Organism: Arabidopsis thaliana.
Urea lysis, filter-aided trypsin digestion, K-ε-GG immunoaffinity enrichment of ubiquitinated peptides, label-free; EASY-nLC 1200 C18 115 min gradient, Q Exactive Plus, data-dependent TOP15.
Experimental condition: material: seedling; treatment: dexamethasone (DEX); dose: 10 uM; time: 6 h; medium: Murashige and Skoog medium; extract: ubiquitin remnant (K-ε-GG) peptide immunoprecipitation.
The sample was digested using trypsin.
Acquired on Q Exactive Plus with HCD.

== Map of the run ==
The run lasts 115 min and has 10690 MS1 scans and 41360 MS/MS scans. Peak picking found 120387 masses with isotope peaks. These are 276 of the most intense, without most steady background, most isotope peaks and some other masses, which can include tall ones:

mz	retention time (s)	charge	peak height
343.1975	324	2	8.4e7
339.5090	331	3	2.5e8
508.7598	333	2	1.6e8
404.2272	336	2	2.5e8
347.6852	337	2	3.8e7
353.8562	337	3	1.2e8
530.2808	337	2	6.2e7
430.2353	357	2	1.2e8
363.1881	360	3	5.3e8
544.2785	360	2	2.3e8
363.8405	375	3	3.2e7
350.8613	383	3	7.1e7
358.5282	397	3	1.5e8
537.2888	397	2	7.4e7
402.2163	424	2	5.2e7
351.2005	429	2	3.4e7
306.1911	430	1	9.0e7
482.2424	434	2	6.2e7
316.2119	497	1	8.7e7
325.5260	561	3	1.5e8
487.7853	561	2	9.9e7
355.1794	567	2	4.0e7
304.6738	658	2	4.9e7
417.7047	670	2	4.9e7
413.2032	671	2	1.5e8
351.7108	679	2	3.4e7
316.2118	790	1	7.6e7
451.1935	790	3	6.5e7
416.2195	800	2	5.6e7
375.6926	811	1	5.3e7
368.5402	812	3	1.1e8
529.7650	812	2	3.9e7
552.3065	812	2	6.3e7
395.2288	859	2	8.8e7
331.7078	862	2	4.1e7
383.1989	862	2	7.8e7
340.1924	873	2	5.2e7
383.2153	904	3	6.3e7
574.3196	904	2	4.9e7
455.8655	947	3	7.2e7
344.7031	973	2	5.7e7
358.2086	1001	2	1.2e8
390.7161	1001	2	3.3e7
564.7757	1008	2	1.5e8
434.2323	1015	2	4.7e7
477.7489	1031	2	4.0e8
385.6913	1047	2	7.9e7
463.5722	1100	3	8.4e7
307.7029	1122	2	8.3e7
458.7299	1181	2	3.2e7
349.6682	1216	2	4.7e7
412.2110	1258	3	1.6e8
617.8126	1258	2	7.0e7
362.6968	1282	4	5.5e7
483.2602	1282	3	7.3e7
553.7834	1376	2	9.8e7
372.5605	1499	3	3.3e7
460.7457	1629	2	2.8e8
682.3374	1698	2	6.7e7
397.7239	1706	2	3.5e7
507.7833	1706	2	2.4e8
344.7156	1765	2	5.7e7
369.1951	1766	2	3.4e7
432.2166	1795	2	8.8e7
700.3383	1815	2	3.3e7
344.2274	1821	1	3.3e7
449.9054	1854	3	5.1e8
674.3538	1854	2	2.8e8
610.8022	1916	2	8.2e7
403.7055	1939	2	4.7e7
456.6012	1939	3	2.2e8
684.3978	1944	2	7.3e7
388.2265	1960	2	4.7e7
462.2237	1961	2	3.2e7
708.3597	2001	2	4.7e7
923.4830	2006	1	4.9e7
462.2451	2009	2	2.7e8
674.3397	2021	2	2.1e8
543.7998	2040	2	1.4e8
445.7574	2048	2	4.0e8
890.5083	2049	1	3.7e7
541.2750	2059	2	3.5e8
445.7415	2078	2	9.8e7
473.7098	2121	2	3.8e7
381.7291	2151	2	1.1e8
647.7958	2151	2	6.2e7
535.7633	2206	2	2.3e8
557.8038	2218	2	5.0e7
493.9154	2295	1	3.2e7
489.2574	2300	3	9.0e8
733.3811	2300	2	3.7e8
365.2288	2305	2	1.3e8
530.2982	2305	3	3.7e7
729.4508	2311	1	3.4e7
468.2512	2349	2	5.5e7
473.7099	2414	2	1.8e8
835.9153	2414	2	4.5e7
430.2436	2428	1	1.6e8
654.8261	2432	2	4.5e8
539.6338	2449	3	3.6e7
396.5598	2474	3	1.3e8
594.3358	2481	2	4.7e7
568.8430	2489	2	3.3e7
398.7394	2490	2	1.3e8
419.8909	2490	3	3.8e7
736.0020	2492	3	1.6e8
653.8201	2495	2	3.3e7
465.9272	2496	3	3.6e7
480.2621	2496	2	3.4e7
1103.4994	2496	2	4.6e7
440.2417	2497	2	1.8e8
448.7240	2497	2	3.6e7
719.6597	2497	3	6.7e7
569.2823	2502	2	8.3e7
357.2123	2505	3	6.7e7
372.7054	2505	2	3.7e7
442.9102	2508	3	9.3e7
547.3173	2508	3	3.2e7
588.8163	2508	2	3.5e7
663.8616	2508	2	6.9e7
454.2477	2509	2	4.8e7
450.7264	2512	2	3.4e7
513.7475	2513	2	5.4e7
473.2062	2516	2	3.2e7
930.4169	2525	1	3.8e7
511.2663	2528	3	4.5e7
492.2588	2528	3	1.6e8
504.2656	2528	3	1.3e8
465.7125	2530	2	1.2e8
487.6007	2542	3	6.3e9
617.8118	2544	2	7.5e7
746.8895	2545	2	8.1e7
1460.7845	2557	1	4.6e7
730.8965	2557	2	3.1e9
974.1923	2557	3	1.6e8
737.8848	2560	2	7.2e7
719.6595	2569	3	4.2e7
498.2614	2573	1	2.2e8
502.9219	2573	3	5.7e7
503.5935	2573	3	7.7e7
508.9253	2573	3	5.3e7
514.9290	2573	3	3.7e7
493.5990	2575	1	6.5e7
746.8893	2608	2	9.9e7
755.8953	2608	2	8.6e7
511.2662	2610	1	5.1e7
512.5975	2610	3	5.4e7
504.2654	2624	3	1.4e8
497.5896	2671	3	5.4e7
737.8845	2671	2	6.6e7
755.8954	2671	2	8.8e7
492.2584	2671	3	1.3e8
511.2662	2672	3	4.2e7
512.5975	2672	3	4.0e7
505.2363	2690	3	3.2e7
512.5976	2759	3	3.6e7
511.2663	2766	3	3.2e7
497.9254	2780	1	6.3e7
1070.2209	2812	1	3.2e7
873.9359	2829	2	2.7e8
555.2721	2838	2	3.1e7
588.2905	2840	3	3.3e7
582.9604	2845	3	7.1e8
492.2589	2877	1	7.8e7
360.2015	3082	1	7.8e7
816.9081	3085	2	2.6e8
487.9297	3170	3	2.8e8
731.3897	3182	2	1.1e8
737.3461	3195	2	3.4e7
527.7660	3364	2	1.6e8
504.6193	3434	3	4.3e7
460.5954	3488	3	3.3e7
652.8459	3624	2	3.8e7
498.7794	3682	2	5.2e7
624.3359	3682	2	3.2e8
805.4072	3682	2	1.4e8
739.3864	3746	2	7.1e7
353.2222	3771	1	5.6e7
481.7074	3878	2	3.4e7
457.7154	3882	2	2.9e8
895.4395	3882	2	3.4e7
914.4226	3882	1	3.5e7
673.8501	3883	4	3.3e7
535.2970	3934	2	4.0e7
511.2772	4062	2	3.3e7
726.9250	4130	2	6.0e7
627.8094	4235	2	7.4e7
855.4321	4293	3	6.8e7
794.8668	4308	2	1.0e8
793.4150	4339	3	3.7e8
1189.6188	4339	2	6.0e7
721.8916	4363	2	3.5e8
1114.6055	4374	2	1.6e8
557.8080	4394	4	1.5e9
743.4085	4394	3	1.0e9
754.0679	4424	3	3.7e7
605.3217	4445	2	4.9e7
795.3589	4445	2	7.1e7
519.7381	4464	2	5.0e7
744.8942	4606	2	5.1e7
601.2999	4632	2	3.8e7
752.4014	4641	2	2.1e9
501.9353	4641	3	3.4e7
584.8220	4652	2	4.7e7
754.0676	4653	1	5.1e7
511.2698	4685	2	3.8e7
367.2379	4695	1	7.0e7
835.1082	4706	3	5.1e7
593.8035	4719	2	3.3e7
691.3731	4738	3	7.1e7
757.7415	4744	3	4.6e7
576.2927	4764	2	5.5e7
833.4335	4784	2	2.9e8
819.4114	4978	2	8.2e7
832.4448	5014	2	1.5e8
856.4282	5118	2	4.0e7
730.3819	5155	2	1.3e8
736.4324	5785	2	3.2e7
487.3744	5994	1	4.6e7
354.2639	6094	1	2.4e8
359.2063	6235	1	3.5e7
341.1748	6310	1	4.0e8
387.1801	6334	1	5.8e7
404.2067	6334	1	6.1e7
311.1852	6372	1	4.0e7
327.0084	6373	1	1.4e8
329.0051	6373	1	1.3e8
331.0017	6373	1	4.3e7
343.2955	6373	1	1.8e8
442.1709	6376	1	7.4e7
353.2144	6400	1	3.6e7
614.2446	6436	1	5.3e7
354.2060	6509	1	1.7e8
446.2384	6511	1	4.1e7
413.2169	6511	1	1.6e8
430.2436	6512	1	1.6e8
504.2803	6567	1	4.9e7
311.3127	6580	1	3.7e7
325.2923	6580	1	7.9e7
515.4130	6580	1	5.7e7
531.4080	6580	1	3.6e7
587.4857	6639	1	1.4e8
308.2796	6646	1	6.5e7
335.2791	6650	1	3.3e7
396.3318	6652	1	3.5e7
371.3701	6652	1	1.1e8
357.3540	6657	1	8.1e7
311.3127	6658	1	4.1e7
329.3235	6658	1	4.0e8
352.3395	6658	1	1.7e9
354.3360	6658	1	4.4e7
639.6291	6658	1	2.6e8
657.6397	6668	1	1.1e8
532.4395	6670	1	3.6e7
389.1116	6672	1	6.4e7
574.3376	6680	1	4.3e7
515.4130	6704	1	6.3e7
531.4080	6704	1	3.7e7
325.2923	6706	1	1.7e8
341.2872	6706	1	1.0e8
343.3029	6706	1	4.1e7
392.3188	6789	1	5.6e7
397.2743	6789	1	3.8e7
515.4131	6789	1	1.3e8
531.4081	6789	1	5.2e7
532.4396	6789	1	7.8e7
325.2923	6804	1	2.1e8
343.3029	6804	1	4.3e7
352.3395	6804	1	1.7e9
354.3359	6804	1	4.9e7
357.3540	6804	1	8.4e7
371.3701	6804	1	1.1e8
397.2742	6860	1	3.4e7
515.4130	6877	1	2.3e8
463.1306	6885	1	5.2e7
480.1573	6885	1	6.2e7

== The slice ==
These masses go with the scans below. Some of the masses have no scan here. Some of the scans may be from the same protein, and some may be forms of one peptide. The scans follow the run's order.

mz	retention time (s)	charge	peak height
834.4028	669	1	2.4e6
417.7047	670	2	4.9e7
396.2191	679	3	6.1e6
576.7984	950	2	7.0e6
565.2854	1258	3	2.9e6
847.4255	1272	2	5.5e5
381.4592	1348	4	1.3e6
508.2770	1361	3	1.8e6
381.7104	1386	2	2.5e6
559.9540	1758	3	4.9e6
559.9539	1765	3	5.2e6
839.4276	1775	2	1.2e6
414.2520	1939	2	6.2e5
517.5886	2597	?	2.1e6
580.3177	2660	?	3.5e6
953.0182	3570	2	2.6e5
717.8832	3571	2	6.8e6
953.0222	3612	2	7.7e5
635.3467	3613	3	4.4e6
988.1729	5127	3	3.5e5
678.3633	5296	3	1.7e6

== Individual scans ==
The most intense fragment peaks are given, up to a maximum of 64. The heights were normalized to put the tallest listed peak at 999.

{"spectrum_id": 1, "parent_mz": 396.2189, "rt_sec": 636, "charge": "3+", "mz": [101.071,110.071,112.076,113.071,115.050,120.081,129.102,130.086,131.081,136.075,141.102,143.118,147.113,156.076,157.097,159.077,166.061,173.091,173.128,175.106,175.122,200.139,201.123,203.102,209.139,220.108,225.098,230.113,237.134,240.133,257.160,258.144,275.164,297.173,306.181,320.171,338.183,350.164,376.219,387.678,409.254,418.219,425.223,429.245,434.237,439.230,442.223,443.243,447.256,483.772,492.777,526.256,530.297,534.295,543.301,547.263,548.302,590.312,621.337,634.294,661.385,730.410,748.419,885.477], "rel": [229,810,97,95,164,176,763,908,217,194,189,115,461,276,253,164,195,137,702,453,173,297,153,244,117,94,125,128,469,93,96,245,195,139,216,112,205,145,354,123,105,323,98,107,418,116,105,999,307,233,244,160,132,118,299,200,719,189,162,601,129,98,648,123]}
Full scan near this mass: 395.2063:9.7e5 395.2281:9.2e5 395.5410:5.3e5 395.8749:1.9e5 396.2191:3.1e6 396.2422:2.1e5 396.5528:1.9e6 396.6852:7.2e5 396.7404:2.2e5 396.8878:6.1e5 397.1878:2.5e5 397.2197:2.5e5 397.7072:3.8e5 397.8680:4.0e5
Possible sequences:
#1 TTVHSITATQK - almost certain
Annotated peaks: 101.071 immonium Q, 110.071 immonium H, 129.102 y1-H2O, 130.086 y1-NH3, 147.113 y1, 173.091 internal-TA, 173.128 internal-TV-CO, 175.106 a2, 201.123 internal-TV, 203.102 b2, 209.139 internal-VH-CO, 225.098 internal-HS, 230.113 internal-TQ, 237.134 internal-VH, 257.160 y2-H2O, 258.144 y2-NH3, 320.171 internal-TVH-H2O, 338.183 internal-TVH, 376.219 y3, 429.245 y4-H2O, 434.237 y8-H2O++, 439.230 b4, 443.243 y8++, 447.256 y4, 483.772 y9-H2O++, 492.777 y9++, 526.256 b5, 530.297 y5-H2O, 534.295 y10-H2O++, 543.301 y10++, 548.302 y5, 621.337 b6-H2O, 661.385 y6, 730.410 y7-H2O, 748.419 y7, 885.477 y8

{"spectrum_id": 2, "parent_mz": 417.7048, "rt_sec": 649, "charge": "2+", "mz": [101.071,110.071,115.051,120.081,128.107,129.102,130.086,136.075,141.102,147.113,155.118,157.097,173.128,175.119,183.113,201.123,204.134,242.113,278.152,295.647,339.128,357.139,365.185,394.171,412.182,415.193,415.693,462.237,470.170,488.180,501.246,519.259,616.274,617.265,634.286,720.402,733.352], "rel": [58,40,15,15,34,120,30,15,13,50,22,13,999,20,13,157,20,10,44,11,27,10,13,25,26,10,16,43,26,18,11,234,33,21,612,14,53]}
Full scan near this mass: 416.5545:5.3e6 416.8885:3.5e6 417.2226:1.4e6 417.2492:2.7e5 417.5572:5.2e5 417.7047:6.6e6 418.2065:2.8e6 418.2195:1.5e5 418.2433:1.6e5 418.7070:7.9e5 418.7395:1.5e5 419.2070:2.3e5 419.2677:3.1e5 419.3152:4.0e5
Possible sequences:
#1 TVDGPSMK - almost certain
Annotated peaks: 129.102 y1-H2O, 130.086 y1-NH3, 147.113 y1, 173.128 a2, 183.113 b2-H2O, 201.123 b2, 242.113 internal-GPS, 278.152 y2, 357.139 internal-DGPS, 365.185 y3, 462.237 y4, 501.246 y5-H2O, 519.259 y5, 616.274 y6-H2O, 617.265 y6-NH3, 634.286 y6, 733.352 y7

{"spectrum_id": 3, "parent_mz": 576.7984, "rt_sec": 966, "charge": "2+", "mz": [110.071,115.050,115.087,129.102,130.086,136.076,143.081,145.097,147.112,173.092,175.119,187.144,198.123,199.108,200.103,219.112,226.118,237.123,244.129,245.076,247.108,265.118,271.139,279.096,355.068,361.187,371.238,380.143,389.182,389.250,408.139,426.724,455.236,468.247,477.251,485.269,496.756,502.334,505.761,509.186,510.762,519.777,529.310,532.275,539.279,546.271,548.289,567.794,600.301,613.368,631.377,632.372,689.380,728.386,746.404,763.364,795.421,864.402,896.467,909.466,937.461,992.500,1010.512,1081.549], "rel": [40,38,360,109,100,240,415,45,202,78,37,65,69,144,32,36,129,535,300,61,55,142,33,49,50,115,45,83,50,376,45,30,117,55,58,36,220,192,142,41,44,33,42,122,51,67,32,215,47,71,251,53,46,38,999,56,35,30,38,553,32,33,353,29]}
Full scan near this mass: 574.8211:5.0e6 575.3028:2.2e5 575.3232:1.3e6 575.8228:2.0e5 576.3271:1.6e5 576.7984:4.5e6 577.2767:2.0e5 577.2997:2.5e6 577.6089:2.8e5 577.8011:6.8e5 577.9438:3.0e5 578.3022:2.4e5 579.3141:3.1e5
Possible sequences:
#1 AATYDEIK[GG]K - almost certain
Annotated peaks: 115.087 a2, 129.102 y1-H2O, 130.086 y1-NH3, 136.076 immonium Y, 143.081 b2, 145.097 internal-AT-CO, 147.112 y1, 173.092 internal-AT, 226.118 b3-H2O, 237.123 internal-TY-CO, 244.129 b3, 245.076 internal-DE, 247.108 internal-TY-H2O, 265.118 internal-TY, 279.096 internal-YD, 371.238 y2-H2O, 380.143 internal-TYD, 389.182 b4-H2O, 389.250 y2, 408.139 internal-YDE, 455.236 y6++, 485.269 internal-EIK[GG], 496.756 y7-H2O++, 502.334 y3, 505.761 y7++, 509.186 internal-TYDE, 532.275 y8-H2O++, 567.794 precursor-H2O++, 600.301 internal-DEIK[GG], 613.368 y4-H2O, 631.377 y4, 728.386 y5-H2O, 746.404 y5, 909.466 y6, 992.500 y7-H2O, 1010.512 y7, 1081.549 y8

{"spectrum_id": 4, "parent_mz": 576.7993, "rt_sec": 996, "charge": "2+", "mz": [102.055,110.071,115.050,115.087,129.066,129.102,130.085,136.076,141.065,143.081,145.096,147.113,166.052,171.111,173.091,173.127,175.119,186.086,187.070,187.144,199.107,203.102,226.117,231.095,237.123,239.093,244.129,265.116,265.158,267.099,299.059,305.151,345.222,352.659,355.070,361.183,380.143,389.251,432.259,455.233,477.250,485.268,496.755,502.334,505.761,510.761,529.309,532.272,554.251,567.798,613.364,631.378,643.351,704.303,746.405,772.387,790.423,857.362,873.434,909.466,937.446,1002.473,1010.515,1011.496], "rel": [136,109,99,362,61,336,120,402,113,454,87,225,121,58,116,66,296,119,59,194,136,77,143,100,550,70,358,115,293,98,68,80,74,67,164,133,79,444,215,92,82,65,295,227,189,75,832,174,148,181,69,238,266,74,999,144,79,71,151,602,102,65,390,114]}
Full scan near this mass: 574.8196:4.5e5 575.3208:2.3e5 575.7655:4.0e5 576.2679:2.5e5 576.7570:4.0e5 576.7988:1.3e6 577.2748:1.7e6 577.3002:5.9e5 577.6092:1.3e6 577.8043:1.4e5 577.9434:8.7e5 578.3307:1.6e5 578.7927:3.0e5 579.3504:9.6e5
Same precursor as scan 3. Recurring here: scan 3's y2, y3, y4, y5, y6, y6++, y7 and y7++.
Possible sequences:
#1 AATYDEIK[GG]K - almost certain
Annotated peaks: 102.055 immonium E, 115.087 a2, 129.102 y1-H2O, 130.085 y1-NH3, 136.076 immonium Y, 143.081 b2, 145.096 internal-AT-CO, 147.113 y1, 173.091 internal-AT, 226.117 b3-H2O, 237.123 internal-TY-CO, 244.129 b3, 265.116 internal-TY, 380.143 internal-TYD, 389.251 y2, 455.233 y6++, 496.755 y7-H2O++, 502.334 y3, 505.761 y7++, 532.272 y8-H2O++, 567.798 precursor-H2O++, 613.364 y4-H2O, 631.378 y4, 746.405 y5, 909.466 y6, 1010.515 y7

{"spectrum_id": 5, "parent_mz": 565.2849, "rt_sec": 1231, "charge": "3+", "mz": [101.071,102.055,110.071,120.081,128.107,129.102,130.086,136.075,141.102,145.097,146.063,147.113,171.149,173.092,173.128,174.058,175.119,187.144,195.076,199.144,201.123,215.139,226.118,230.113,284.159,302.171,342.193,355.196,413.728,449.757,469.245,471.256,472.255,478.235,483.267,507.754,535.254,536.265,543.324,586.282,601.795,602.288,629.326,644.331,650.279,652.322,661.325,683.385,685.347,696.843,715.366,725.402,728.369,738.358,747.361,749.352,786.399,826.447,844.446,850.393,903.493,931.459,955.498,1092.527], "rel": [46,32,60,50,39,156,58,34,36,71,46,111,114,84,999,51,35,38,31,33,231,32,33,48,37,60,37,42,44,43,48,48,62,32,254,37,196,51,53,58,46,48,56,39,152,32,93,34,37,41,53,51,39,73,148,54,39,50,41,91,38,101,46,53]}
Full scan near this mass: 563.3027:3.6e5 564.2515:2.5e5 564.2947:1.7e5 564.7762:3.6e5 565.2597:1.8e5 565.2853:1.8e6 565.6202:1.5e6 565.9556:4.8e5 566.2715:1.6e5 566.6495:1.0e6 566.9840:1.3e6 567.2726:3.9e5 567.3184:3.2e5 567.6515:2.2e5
Possible sequences:
#1 SITATQK[GG]TVDGPSM[Oxidation]K - almost certain
Annotated peaks: 101.071 immonium Q, 129.102 y1-H2O, 130.086 y1-NH3, 145.097 internal-TA-CO, 147.113 y1, 173.092 internal-TA, 173.128 a2, 187.144 internal-IT-CO, 201.123 b2, 215.139 internal-IT, 230.113 internal-TQ, 284.159 b3-H2O, 302.171 b3, 355.196 b4-H2O, 413.728 b7-H2O++, 471.256 y5-CH4SO, 478.235 y4, 535.254 y5, 586.282 y6-CH4SO, 601.795 y10-H2O++, 602.288 y10-NH3++, 629.326 y11-CH4SO++, 650.279 y6, 652.322 y11-H2O++, 661.325 y11++, 685.347 y7-CH4SO, 696.843 y12++, 715.366 y13-CH4SO++, 738.358 y13-H2O++, 747.361 y13++, 749.352 y7, 786.399 y8-CH4SO, 826.447 b7-H2O, 844.446 b7, 850.393 y8, 1092.527 y9

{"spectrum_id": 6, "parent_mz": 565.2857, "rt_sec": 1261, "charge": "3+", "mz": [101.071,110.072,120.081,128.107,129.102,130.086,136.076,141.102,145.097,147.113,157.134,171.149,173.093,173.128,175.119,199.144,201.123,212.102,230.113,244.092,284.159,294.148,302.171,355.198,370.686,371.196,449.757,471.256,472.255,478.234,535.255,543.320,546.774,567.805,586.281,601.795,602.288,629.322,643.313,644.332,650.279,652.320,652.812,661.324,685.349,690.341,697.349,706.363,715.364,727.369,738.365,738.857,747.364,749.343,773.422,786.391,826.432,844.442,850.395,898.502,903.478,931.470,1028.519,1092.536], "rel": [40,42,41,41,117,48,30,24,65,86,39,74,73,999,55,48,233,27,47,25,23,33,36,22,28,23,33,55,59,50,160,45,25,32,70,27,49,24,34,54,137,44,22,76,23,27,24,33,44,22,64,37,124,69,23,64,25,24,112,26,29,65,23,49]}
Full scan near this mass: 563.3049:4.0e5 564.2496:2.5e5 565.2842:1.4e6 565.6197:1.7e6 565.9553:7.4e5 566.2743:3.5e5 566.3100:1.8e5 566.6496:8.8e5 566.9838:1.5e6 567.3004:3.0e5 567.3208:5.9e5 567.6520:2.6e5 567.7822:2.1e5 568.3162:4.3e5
The same precursor as scan 5. Recurring here: that scan's y4, y5, y6, y7, y8, y9, y11++ and y13++.
Possible sequences:
#1 SITATQK[GG]TVDGPSM[Oxidation]K - almost certain
Annotated peaks: 101.071 immonium Q, 129.102 y1-H2O, 130.086 y1-NH3, 145.097 internal-TA-CO, 147.113 y1, 173.093 internal-TA, 173.128 a2, 201.123 b2, 212.102 internal-TQ-H2O, 230.113 internal-TQ, 284.159 b3-H2O, 294.148 y2, 302.171 b3, 355.198 b4-H2O, 471.256 y5-CH4SO, 472.255 internal-TQK[GG], 478.234 y4, 535.255 y5, 546.774 y9++, 586.281 y6-CH4SO, 601.795 y10-H2O++, 602.288 y10-NH3++, 629.322 y11-CH4SO++, 650.279 y6, 652.320 y11-H2O++, 652.812 y11-NH3++, 661.324 y11++, 685.349 y7-CH4SO, 715.364 y13-CH4SO++, 738.365 y13-H2O++, 738.857 y13-NH3++, 747.364 y13++, 749.343 y7, 826.432 b7-H2O, 844.442 b7, 850.395 y8, 1092.536 y9

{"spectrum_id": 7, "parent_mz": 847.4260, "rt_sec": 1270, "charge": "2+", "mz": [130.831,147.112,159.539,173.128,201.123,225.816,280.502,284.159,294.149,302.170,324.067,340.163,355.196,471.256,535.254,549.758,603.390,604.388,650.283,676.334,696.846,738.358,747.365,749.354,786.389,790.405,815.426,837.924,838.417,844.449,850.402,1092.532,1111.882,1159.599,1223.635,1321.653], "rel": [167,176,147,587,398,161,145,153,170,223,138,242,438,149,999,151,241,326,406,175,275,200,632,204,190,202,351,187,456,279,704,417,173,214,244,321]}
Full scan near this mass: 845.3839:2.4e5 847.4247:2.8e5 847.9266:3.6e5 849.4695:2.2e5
Same neutral mass as scan 6, in a different charge state and at about the same time. Shared peaks include that scan's y1, y2, y5, y6, y7, y8, y9 and y13++.
Possible sequences:
#1 SITATQK[GG]TVDGPSM[Oxidation]K - almost certain
Annotated peaks: 147.112 y1, 173.128 a2, 201.123 b2, 284.159 b3-H2O, 294.149 y2, 302.170 b3, 355.196 b4-H2O, 471.256 y5-CH4SO, 535.254 y5, 650.283 y6, 696.846 y12++, 738.358 y13-H2O++, 747.365 y13++, 749.354 y7, 815.426 precursor-CH4SO++, 838.417 precursor-H2O++, 844.449 b7, 850.402 y8, 1092.532 y9, 1159.599 b10, 1321.653 y11

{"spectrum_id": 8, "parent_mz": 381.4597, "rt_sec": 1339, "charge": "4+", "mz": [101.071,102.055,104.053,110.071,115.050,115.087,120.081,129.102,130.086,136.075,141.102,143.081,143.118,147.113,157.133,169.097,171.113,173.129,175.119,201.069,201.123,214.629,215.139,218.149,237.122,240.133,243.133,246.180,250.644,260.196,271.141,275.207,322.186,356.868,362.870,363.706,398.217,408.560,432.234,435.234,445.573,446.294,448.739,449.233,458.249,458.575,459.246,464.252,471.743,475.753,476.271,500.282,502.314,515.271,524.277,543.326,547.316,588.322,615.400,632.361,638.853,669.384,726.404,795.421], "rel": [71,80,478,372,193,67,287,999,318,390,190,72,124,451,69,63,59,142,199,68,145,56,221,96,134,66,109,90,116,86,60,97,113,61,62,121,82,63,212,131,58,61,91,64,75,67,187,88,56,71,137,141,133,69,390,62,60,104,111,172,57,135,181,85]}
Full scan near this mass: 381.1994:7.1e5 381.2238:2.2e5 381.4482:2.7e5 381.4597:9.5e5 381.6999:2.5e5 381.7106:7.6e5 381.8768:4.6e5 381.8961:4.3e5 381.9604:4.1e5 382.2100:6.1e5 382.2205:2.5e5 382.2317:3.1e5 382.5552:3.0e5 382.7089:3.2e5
Possible sequences:
#1 LEK[GG]AATYDEIKK - almost certain
Annotated peaks: 102.055 immonium E, 129.102 y1-H2O, 130.086 y1-NH3, 136.075 immonium Y, 147.113 y1, 215.139 a2, 243.133 b2, 275.207 y2, 398.217 y6++, 448.739 y7++, 632.361 y5, 795.421 y6

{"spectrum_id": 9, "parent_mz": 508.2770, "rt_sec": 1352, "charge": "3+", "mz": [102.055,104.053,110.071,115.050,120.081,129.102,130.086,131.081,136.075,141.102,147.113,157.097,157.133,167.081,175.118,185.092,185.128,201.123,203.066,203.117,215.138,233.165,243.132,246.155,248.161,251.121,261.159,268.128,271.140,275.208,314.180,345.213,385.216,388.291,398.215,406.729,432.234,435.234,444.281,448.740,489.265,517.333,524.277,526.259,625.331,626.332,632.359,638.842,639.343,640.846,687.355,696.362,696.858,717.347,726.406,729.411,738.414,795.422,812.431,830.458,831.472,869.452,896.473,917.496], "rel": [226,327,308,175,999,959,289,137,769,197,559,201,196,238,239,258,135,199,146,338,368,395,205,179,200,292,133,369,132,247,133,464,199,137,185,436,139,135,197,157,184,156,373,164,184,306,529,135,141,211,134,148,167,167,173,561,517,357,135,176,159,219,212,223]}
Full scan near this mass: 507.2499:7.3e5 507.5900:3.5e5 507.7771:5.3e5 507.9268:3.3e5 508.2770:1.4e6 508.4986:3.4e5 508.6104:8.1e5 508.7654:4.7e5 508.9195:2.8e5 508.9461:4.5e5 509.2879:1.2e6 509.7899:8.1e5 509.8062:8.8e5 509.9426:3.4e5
The same neutral mass as scan 8, in a different charge state and at about the same time. Recurring here: scan 8's b2, y1, y2, y5, y6, y6++ and y7++.
Possible sequences:
#1 LEK[GG]AATYDEIKK - almost certain
Annotated peaks: 102.055 immonium E, 129.102 y1-H2O, 130.086 y1-NH3, 136.075 immonium Y, 147.113 y1, 215.138 a2, 243.132 b2, 275.208 y2, 314.180 b5++, 385.216 internal-K[GG]AA, 388.291 y3, 398.215 y6++, 448.740 y7++, 517.333 y4, 632.359 y5, 640.846 y10++, 696.362 y11-H2O++, 696.858 y11-NH3++, 795.422 y6, 896.473 y7

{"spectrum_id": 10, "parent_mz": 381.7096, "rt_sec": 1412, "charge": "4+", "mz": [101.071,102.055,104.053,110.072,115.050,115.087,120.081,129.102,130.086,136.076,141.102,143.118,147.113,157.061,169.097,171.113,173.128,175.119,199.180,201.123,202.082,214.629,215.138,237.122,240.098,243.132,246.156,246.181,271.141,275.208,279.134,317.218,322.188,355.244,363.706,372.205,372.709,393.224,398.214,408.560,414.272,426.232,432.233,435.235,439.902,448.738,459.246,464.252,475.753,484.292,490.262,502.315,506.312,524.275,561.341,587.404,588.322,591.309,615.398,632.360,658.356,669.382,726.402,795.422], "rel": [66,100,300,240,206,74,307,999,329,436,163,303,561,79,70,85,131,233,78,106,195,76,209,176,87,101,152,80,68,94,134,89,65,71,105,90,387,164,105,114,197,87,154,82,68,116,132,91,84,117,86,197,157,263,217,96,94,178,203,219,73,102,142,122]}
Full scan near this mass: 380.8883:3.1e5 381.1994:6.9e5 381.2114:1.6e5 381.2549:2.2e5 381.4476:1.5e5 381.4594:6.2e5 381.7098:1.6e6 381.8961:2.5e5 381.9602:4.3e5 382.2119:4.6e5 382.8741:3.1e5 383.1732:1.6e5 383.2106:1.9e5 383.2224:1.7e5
Possible sequences:
#1 LEK[GG]AATYDEIKK with an M+1 precursor - almost certain
Annotated peaks: 102.055 immonium E, 129.102 y1-H2O, 130.086 y1-NH3, 136.076 immonium Y, 147.113 y1, 215.138 a2, 243.132 b2, 275.208 y2, 398.214 y6++, 448.738 y7++, 632.360 y5, 795.422 y6

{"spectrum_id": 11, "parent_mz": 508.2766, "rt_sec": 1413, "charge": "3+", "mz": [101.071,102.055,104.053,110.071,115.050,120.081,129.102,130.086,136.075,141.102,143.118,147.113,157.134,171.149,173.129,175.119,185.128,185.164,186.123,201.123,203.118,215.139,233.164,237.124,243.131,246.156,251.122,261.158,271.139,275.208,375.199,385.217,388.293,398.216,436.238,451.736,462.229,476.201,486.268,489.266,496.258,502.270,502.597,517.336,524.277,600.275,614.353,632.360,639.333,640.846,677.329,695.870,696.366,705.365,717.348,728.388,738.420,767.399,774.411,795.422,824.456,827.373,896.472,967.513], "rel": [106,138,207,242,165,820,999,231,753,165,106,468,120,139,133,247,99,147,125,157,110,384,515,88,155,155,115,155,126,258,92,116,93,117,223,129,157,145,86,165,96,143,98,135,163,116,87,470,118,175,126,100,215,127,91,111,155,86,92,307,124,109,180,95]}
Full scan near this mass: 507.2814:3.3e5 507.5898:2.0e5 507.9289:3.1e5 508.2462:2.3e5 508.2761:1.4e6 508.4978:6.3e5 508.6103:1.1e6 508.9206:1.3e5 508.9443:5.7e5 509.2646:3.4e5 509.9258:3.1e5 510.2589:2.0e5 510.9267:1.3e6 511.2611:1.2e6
The same precursor as scan 9. Shared peaks include scan 9's y2, y3, y4, y5, y6, y6++, y7 and y10++.
Possible sequences:
#1 LEK[GG]AATYDEIKK - almost certain
Annotated peaks: 102.055 immonium E, 129.102 y1-H2O, 130.086 y1-NH3, 136.075 immonium Y, 147.113 y1, 215.139 a2, 243.131 b2, 275.208 y2, 385.217 internal-K[GG]AA, 388.293 y3, 398.216 y6++, 486.268 internal-K[GG]AAT, 502.270 precursor-H2O+++, 502.597 precursor-NH3+++, 517.336 y4, 614.353 y5-H2O, 632.360 y5, 640.846 y10++, 696.366 y11-H2O++, 705.365 y11++, 728.388 b6, 795.422 y6, 896.472 y7, 967.513 y8

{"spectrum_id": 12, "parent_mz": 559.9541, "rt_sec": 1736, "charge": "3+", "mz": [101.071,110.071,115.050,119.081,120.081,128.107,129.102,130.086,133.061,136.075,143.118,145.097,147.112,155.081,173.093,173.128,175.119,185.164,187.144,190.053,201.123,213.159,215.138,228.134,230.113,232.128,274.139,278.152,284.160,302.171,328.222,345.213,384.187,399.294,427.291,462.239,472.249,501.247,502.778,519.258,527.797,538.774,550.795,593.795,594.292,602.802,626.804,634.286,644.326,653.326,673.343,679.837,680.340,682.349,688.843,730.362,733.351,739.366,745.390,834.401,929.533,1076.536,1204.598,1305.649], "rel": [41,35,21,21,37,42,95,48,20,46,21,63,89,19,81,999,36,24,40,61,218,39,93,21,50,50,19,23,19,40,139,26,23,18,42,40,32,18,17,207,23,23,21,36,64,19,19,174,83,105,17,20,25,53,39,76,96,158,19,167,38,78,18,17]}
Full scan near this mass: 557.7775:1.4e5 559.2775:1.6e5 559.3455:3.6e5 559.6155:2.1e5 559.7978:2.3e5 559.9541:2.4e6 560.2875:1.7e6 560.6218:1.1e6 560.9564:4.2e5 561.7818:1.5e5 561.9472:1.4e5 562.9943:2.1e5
Against scan 5, the neutral mass is about 15.99 Da lighter. Shared peaks include scan 5's b2, b3 and y1. Moved by the same mass: scan 5's y4 to 462.239, y5 to 519.258, y6 to 634.286, y7 to 733.351, y8 to 834.401.
Possible sequences:
#1 SITATQK[GG]TVDGPSMK - almost certain
Annotated peaks: 101.071 immonium Q, 129.102 y1-H2O, 130.086 y1-NH3, 145.097 internal-TA-CO, 147.112 y1, 155.081 internal-GP, 173.093 internal-TA, 173.128 a2, 187.144 internal-IT-CO, 201.123 b2, 215.138 internal-IT, 230.113 internal-TQ, 274.139 internal-TAT, 278.152 y2, 284.160 b3-H2O, 302.171 b3, 462.239 y4, 472.249 internal-TQK[GG], 501.247 y5-H2O, 519.258 y5, 538.774 y9++, 593.795 y10-H2O++, 594.292 y10-NH3++, 602.802 y10++, 634.286 y6, 644.326 y11-H2O++, 653.326 y11++, 679.837 y12-H2O++, 680.340 y12-H2O++ M+1, 688.843 y12++, 730.362 y13-H2O++, 733.351 y7, 739.366 y13++, 834.401 y8, 1076.536 y9, 1204.598 y10, 1305.649 y11

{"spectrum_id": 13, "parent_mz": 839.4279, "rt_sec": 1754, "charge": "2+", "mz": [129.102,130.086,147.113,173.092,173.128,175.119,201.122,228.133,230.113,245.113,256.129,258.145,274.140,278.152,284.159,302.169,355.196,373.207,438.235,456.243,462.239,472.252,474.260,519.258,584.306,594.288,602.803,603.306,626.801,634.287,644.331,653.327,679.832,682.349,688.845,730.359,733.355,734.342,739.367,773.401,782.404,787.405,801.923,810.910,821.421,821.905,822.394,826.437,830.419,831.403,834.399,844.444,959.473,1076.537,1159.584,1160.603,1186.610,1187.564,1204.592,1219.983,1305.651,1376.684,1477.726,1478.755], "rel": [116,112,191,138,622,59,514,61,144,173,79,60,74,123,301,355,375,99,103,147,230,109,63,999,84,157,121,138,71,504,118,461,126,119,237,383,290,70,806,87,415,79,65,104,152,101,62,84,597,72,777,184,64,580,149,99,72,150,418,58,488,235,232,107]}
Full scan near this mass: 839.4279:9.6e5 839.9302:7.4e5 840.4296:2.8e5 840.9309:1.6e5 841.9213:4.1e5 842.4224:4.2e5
The same neutral mass as scan 12, in a different charge state and at about the same time. The peaks in common include that scan's y8, y9, y10, y10++, y11, y11++, y12++ and y13++.
Possible sequences:
#1 SITATQK[GG]TVDGPSMK - almost certain
Annotated peaks: 129.102 y1-H2O, 130.086 y1-NH3, 147.113 y1, 173.092 internal-TA, 173.128 a2, 201.122 b2, 230.113 internal-TQ, 256.129 internal-TAT-H2O, 274.140 internal-TAT, 278.152 y2, 284.159 b3-H2O, 302.169 b3, 355.196 b4-H2O, 373.207 b4, 456.243 b5-H2O, 462.239 y4, 472.252 internal-TQK[GG], 474.260 b5, 519.258 y5, 584.306 b6-H2O, 594.288 y10-NH3++, 602.803 y10++, 603.306 y10++ M+1, 634.287 y6, 644.331 y11-H2O++, 653.327 y11++, 679.832 y12-H2O++, 688.845 y12++, 730.359 y13-H2O++, 733.355 y7, 739.367 y13++, 787.405 y14-NH3++, 826.437 b7-H2O, 830.419 precursor-H2O++, 834.399 y8, 844.444 b7, 1076.537 y9, 1159.584 b10, 1187.564 y10-NH3, 1204.592 y10, 1305.651 y11, 1376.684 y12, 1477.726 y13

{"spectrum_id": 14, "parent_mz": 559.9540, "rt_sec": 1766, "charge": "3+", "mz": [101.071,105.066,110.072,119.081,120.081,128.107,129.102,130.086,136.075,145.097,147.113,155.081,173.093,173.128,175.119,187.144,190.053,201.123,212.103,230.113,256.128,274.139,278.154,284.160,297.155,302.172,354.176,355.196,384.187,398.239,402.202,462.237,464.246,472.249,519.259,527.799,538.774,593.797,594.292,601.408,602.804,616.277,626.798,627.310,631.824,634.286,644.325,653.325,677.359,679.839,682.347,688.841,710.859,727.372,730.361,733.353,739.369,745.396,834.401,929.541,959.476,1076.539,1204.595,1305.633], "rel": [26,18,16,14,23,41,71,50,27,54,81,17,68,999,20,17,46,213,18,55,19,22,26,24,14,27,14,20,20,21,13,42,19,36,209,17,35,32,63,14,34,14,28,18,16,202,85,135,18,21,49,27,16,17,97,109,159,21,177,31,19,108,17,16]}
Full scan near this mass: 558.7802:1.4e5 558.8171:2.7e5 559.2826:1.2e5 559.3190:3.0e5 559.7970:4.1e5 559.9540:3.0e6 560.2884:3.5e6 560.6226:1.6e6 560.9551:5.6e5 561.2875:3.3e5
Same precursor as scan 12. The peaks in common include scan 12's y9, y9++, y10, y10++, y11, y11++, y12++ and y13++.
Possible sequences:
#1 SITATQK[GG]TVDGPSMK - almost certain
Annotated peaks: 101.071 immonium Q, 129.102 y1-H2O, 130.086 y1-NH3, 145.097 internal-TA-CO, 147.113 y1, 155.081 internal-GP, 173.093 internal-TA, 173.128 a2, 201.123 b2, 212.103 internal-TQ-H2O, 230.113 internal-TQ, 256.128 internal-TAT-H2O, 274.139 internal-TAT, 278.154 y2, 284.160 b3-H2O, 302.172 b3, 355.196 b4-H2O, 462.237 y4, 464.246 b8-H2O++, 472.249 internal-TQK[GG], 519.259 y5, 538.774 y9++, 593.797 y10-H2O++, 594.292 y10-NH3++, 602.804 y10++, 616.277 y6-H2O, 634.286 y6, 644.325 y11-H2O++, 653.325 y11++, 679.839 y12-H2O++, 688.841 y12++, 730.361 y13-H2O++, 733.353 y7, 739.369 y13++, 834.401 y8, 1076.539 y9, 1204.595 y10, 1305.633 y11

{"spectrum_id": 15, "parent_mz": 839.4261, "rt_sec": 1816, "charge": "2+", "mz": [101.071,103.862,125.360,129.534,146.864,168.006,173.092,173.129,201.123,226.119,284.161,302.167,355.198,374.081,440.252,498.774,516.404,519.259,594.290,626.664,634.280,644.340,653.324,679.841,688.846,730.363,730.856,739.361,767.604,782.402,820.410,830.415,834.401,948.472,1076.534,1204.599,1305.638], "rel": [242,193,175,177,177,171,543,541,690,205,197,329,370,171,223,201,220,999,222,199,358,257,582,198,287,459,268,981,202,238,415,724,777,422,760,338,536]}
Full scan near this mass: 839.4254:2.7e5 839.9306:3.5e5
Same neutral mass as scan 14, in a different charge state. Recurring here: that scan's y6, y8, y9, y10, y11, y11++, y12++ and y13++.
Possible sequences:
#1 SITATQK[GG]TVDGPSMK - almost certain
Annotated peaks: 101.071 immonium Q, 173.092 internal-TA, 173.129 a2, 201.123 b2, 284.161 b3-H2O, 302.167 b3, 355.198 b4-H2O, 519.259 y5, 594.290 y10-NH3++, 634.280 y6, 653.324 y11++, 679.841 y12-H2O++, 688.846 y12++, 730.363 y13-H2O++, 730.856 y13-NH3++, 739.361 y13++, 830.415 precursor-H2O++, 834.401 y8, 1076.534 y9, 1204.599 y10, 1305.638 y11

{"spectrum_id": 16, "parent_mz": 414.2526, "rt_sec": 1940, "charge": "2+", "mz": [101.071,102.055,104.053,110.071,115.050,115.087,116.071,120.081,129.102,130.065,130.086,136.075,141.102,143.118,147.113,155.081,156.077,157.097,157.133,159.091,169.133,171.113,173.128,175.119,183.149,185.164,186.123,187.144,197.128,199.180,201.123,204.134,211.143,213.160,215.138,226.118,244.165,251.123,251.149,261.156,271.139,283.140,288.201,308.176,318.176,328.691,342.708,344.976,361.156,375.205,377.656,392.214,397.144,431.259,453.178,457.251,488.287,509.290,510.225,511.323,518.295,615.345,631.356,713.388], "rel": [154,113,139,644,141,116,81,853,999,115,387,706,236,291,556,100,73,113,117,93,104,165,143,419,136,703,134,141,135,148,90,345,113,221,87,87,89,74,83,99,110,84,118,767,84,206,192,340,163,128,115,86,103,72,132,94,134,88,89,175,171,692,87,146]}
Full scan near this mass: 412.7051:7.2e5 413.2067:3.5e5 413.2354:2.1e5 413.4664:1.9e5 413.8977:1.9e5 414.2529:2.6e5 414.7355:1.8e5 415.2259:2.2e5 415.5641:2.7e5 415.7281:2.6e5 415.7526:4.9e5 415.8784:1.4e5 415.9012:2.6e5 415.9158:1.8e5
Possible sequences:
#1 VLPSLNGK - highly likely
Annotated peaks: 129.102 y1-H2O, 130.086 y1-NH3, 147.113 y1, 185.164 a2, 186.123 y2-H2O, 204.134 y2, 213.160 b2, 308.176 y6++, 318.176 y3, 431.259 y4, 518.295 y5, 615.345 y6

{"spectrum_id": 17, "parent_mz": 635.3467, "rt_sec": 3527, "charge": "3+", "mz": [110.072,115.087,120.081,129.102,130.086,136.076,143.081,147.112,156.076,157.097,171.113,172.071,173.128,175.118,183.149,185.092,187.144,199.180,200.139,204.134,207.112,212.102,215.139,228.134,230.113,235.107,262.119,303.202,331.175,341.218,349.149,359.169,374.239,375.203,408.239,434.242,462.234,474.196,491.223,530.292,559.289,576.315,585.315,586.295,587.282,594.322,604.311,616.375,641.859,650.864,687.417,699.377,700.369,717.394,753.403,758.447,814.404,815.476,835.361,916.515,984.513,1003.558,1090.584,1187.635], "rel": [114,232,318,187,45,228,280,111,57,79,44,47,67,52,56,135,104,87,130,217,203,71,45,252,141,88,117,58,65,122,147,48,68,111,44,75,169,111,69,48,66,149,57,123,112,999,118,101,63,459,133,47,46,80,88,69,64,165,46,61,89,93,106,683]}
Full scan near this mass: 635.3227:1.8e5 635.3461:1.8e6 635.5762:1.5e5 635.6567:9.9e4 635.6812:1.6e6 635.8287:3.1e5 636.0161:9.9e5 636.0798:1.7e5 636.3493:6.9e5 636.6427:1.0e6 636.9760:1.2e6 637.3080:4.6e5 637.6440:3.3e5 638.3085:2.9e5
Possible sequences:
#1 AASFNIIPSSTGAAK[GG]AVGK - almost certain
Annotated peaks: 115.087 a2, 120.081 immonium F, 129.102 y1-H2O, 130.086 y1-NH3, 143.081 b2, 147.112 y1, 157.097 internal-VG, 171.113 internal-AV, 185.092 internal-PS, 200.139 internal-NI-CO, 204.134 y2, 207.112 internal-SF-CO, 212.102 b3-H2O, 228.134 internal-NI, 230.113 b3, 235.107 internal-SF, 262.119 internal-FN, 303.202 y3, 341.218 internal-NII, 349.149 internal-SFN, 359.169 b4-H2O, 374.239 y4, 375.203 internal-FNI, 408.239 y8++, 462.234 internal-SFNI, 474.196 b5-NH3, 491.223 b5, 576.315 a6, 585.315 y12-H2O++, 586.295 b6-H2O, 587.282 b6-NH3, 594.322 y12++, 604.311 b6, 616.375 y5, 641.859 y13-H2O++, 650.864 y13++, 687.417 y6, 699.377 b7-H2O, 700.369 b7-NH3, 717.394 b7, 758.447 y7, 815.476 y8, 916.515 y9, 1003.558 y10, 1090.584 y11, 1187.635 y12

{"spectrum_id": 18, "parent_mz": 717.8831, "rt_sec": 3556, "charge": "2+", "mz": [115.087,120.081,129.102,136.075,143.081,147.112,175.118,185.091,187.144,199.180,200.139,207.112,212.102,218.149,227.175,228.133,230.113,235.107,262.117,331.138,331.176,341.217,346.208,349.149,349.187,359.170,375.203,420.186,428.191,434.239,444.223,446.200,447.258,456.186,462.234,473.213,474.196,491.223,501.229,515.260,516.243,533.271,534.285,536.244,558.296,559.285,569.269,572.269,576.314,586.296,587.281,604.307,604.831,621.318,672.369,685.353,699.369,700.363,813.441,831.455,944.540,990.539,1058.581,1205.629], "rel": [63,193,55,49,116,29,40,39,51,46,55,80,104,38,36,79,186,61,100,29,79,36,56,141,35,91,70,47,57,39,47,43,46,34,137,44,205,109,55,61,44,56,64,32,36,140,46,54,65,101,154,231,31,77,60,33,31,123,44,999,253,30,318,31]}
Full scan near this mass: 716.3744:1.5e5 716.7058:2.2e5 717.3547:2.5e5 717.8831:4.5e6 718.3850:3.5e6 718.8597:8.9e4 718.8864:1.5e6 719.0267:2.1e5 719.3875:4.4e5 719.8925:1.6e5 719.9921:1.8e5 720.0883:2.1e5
Against scan 17, this peptide measures about 469.27 Da lighter. Recurring here: scan 17's b2, b3, b5, b6 and y1. Shifted by that mass: that scan's y6 to 218.149 (y2 here), y8 to 346.208 (y4 here), y9 to 447.258 (y5 here), y10 to 534.285 (y6 here), y11 to 621.318 (y7 here).
Possible sequences:
#1 AASFNIIPSSTGAAK - almost certain
Annotated peaks: 115.087 a2, 120.081 immonium F, 129.102 y1-H2O, 143.081 b2, 147.112 y1, 185.091 internal-PS, 199.180 internal-II-CO, 200.139 y2-H2O, 207.112 internal-SF-CO, 212.102 b3-H2O, 218.149 y2, 227.175 internal-II, 228.133 internal-NI, 230.113 b3, 235.107 internal-SF, 262.117 internal-FN, 331.138 internal-SFN-H2O, 341.217 internal-NII, 346.208 y4, 349.149 internal-SFN, 359.170 b4-H2O, 375.203 internal-FNI, 420.186 internal-ASFN, 447.258 y5, 462.234 internal-SFNI, 473.213 b5-H2O, 474.196 b5-NH3, 491.223 b5, 501.229 internal-PSSTGA, 534.285 y6, 576.314 a6, 586.296 b6-H2O, 587.281 b6-NH3, 604.307 b6, 621.318 y7, 700.363 b7-NH3, 813.441 y9-H2O, 831.455 y9, 944.540 y10, 1058.581 y11

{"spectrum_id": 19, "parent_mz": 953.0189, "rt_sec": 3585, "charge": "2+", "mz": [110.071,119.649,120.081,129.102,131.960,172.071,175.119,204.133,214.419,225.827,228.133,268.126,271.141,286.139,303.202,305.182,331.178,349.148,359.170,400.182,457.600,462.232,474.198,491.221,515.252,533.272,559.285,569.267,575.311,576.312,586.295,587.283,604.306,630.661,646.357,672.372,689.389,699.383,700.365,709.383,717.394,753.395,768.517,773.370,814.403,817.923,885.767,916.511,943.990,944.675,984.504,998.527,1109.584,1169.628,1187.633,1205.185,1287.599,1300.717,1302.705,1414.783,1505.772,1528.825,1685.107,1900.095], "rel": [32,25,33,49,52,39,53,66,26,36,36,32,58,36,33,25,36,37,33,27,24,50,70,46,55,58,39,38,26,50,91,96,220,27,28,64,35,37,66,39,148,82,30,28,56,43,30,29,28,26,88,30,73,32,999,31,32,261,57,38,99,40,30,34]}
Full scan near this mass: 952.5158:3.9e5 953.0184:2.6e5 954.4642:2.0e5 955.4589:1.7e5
Possible sequences:
#1 AASFNIIPSSTGAAK[GG]AVGK with an M+1 precursor - highly likely
Annotated peaks: 120.081 immonium F, 129.102 y1-H2O, 204.133 y2, 228.133 internal-NI, 303.202 y3, 349.148 internal-SFN, 359.170 b4-H2O, 462.232 internal-SFNI, 474.198 b5-NH3, 491.221 b5, 576.312 a6, 586.295 b6-H2O, 587.283 b6-NH3, 604.306 b6, 699.383 b7-H2O, 700.365 b7-NH3, 717.394 b7, 916.511 y9, 943.990 precursor-NH3++, 1169.628 y12-H2O, 1187.633 y12, 1300.717 y13

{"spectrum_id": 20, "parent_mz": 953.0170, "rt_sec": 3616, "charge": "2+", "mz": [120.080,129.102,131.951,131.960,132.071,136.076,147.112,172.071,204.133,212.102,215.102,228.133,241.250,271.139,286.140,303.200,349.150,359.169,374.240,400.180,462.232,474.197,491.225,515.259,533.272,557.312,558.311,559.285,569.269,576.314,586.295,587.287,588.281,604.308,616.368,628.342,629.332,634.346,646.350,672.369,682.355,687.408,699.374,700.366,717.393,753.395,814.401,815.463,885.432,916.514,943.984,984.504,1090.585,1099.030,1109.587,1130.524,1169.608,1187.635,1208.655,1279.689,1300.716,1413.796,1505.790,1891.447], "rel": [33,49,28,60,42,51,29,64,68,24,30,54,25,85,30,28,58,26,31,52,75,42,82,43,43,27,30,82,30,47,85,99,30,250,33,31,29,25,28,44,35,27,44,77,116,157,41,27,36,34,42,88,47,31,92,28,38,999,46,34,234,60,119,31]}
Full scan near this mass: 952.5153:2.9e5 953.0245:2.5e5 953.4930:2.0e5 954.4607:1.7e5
Possible sequences:
#1 AASFNIIPSSTGAAK[GG]AVGK with an M+1 precursor - almost certain
Annotated peaks: 120.080 immonium F, 129.102 y1-H2O, 147.112 y1, 204.133 y2, 212.102 b3-H2O, 228.133 internal-NI, 303.200 y3, 349.150 internal-SFN, 359.169 b4-H2O, 374.240 y4, 462.232 internal-SFNI, 474.197 b5-NH3, 491.225 b5, 576.314 a6, 586.295 b6-H2O, 587.287 b6-NH3, 604.308 b6, 616.368 y5, 687.408 y6, 699.374 b7-H2O, 700.366 b7-NH3, 717.393 b7, 815.463 y8, 916.514 y9, 943.984 precursor-NH3++, 1090.585 y11, 1169.608 y12-H2O, 1187.635 y12, 1300.716 y13, 1413.796 y14

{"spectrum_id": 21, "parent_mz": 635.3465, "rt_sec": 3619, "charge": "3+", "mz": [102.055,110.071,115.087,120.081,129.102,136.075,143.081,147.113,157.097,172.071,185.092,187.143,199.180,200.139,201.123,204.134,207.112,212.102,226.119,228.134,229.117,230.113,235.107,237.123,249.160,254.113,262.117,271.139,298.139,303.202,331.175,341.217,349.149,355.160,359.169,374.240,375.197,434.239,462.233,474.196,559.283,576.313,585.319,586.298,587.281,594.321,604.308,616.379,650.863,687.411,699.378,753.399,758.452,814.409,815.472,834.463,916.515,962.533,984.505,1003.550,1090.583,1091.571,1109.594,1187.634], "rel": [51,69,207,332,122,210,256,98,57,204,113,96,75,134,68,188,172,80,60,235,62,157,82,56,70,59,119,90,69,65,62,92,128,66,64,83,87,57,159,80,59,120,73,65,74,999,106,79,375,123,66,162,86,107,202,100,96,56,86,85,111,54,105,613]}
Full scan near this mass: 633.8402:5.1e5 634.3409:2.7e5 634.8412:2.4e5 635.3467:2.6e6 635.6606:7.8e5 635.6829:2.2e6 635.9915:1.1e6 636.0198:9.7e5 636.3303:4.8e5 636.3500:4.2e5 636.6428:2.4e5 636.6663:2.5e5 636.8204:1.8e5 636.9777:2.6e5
Same precursor as scan 17, but 2 min later. Shared peaks include that scan's y7, y8, y9, y10, y11, y12, y12++ and y13++.
Possible sequences:
#1 AASFNIIPSSTGAAK[GG]AVGK - almost certain
Annotated peaks: 115.087 a2, 120.081 immonium F, 129.102 y1-H2O, 143.081 b2, 147.113 y1, 157.097 internal-VG, 185.092 internal-PS, 200.139 internal-NI-CO, 204.134 y2, 207.112 internal-SF-CO, 212.102 b3-H2O, 228.134 internal-NI, 230.113 b3, 235.107 internal-SF, 262.117 internal-FN, 303.202 y3, 341.217 internal-NII, 349.149 internal-SFN, 359.169 b4-H2O, 374.240 y4, 462.233 internal-SFNI, 474.196 b5-NH3, 576.313 a6, 585.319 y12-H2O++, 586.298 b6-H2O, 587.281 b6-NH3, 594.321 y12++, 604.308 b6, 616.379 y5, 650.863 y13++, 687.411 y6, 699.378 b7-H2O, 758.452 y7, 815.472 y8, 916.515 y9, 1003.550 y10, 1090.583 y11, 1187.634 y12

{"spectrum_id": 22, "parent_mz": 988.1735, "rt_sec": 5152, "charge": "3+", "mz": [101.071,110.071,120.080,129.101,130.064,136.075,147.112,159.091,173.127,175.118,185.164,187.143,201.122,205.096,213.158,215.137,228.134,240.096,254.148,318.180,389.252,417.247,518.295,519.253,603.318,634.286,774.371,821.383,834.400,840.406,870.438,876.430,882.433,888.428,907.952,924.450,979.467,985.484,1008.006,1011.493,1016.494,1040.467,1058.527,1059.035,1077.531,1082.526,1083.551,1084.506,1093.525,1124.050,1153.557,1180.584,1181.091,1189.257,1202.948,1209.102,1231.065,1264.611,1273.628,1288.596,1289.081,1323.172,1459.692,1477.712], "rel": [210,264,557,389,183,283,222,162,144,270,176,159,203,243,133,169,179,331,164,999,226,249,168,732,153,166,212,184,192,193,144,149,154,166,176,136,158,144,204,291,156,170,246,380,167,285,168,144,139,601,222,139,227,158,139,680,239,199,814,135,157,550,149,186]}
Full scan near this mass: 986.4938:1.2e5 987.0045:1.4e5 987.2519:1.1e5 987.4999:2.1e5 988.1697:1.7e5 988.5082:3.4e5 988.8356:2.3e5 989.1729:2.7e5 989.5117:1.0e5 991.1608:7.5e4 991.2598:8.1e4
Against scan 13, this peptide measures about 1284.66 Da heavier. Recurring here: that scan's y1, y5, y6, y8 and y13.
Possible sequences:
#1 FGIVEGLMTTVHSITATQK[GG]TVDGPSMK - almost certain
Annotated peaks: 101.071 immonium Q, 110.071 immonium H, 120.080 immonium F, 129.101 y1-H2O, 147.112 y1, 173.127 internal-TV-CO, 185.164 internal-IV-CO, 187.143 internal-IT-CO, 201.122 internal-TV, 205.096 b2, 213.158 internal-IV, 215.137 internal-IT, 318.180 b3, 389.252 a4, 417.247 b4, 519.253 y5, 603.318 b6, 634.286 y6, 834.400 y8, 907.952 y16++, 1008.006 y18++, 1058.527 y19++, 1059.035 y19++ M+1, 1124.050 y20++, 1180.584 y21++, 1181.091 y21++ M+1, 1209.102 y22++, 1264.611 y23-H2O++, 1273.628 y23++, 1288.596 y11-NH3, 1323.172 y24++, 1459.692 y13-H2O, 1477.712 y13

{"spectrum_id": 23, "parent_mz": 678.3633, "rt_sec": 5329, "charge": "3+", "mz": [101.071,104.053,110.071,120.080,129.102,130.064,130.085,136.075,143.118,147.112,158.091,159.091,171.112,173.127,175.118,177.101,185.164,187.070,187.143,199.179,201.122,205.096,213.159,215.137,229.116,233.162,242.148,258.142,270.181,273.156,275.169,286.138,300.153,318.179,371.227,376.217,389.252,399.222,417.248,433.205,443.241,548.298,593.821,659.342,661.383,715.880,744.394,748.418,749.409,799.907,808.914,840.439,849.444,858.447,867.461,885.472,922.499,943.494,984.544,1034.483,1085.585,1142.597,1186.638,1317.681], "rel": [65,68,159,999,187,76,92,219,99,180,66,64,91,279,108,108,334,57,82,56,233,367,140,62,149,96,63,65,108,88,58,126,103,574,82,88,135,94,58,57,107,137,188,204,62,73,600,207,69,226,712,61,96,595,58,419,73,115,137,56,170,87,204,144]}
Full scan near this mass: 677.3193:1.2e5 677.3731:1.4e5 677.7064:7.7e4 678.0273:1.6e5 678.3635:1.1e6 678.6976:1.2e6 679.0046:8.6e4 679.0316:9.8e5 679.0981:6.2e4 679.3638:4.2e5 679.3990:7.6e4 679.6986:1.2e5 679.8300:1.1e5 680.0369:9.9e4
Relative to scan 1, this peptide measures about 846.43 Da heavier. Shared peaks include that scan's y1, y3, y5, y6, y7, y8 and y8++.
Possible sequences:
#1 FGIVEGLMTTVHSITATQK - almost certain
Annotated peaks: 101.071 immonium Q, 104.053 immonium M, 110.071 immonium H, 120.080 immonium F, 129.102 y1-H2O, 130.085 y1-NH3, 143.118 internal-GI-CO, 147.112 y1, 171.112 internal-GI, 173.127 internal-TV-CO, 177.101 a2, 185.164 internal-IV-CO, 187.070 internal-EG, 187.143 internal-IT-CO, 201.122 internal-TV, 205.096 b2, 213.159 internal-IV, 215.137 internal-IT, 229.116 internal-VE, 258.142 y2-NH3, 270.181 internal-GIV, 275.169 y2, 286.138 internal-VEG, 300.153 internal-EGL, 318.179 b3, 376.217 y3, 389.252 a4, 399.222 internal-GIVE, 417.248 b4, 433.205 internal-MTTV, 443.241 y8++, 548.298 y5, 593.821 y11++, 659.342 y12++, 661.383 y6, 715.880 y13++, 744.394 y14++, 748.418 y7, 799.907 y15-H2O++, 808.914 y15++, 849.444 y16-H2O++, 858.447 y16++, 867.461 y8-H2O, 885.472 y8, 943.494 y18++, 984.544 y9, 1085.585 y10, 1186.638 y11, 1317.681 y12

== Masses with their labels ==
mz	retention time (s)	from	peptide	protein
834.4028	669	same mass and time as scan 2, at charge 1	TVDGPSMK	GAPC2 (or a close relative)
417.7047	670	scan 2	TVDGPSMK	GAPC2 (or a close relative)
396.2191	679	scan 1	TTVHSITATQK	GAPC2 (or a close relative)
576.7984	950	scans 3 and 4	AATYDEIK[GG]K	GAPC2 (or a close relative)
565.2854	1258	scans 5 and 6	SITATQK[GG]TVDGPSM[Oxidation]K	GAPC2 (or a close relative)
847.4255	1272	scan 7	SITATQK[GG]TVDGPSM[Oxidation]K	GAPC2 (or a close relative)
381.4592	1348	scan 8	LEK[GG]AATYDEIKK	GAPC2 (or a close relative)
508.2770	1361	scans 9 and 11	LEK[GG]AATYDEIKK	GAPC2 (or a close relative)
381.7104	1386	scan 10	LEK[GG]AATYDEIKK with an M+1 precursor	GAPC2 (or a close relative)
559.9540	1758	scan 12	SITATQK[GG]TVDGPSMK	GAPC2 (or a close relative)
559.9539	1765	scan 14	SITATQK[GG]TVDGPSMK	GAPC2 (or a close relative)
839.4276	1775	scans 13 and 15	SITATQK[GG]TVDGPSMK	GAPC2 (or a close relative)
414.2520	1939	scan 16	VLPSLNGK	GAPC2
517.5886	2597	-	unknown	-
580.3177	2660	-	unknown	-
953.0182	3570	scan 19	AASFNIIPSSTGAAK[GG]AVGK with an M+1 precursor	GAPC2 (or a close relative)
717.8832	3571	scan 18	AASFNIIPSSTGAAK	GAPC2 (or a close relative)
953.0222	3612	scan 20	AASFNIIPSSTGAAK[GG]AVGK with an M+1 precursor	GAPC2 (or a close relative)
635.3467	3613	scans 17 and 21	AASFNIIPSSTGAAK[GG]AVGK	GAPC2 (or a close relative)
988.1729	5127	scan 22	FGIVEGLMTTVHSITATQK[GG]TVDGPSMK	GAPC2 (or a close relative)
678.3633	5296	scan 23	FGIVEGLMTTVHSITATQK	GAPC2 (or a close relative)

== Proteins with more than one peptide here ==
- Scans 1, 2, 3, 4, 5, 6, 7, 8, 9, 10, 11, 12, 13, 14, 15, 16, 17, 18, 19, 20, 21, 22 and 23: 10 peptides of Glyceraldehyde-3-phosphate dehydrogenase GAPC2, cytosolic (GAPC2, Q9FX54). These scans cover residues 172-198, 205-231 and 253-264 of its 338 residues. 9 of the peptides could also come from a close relative.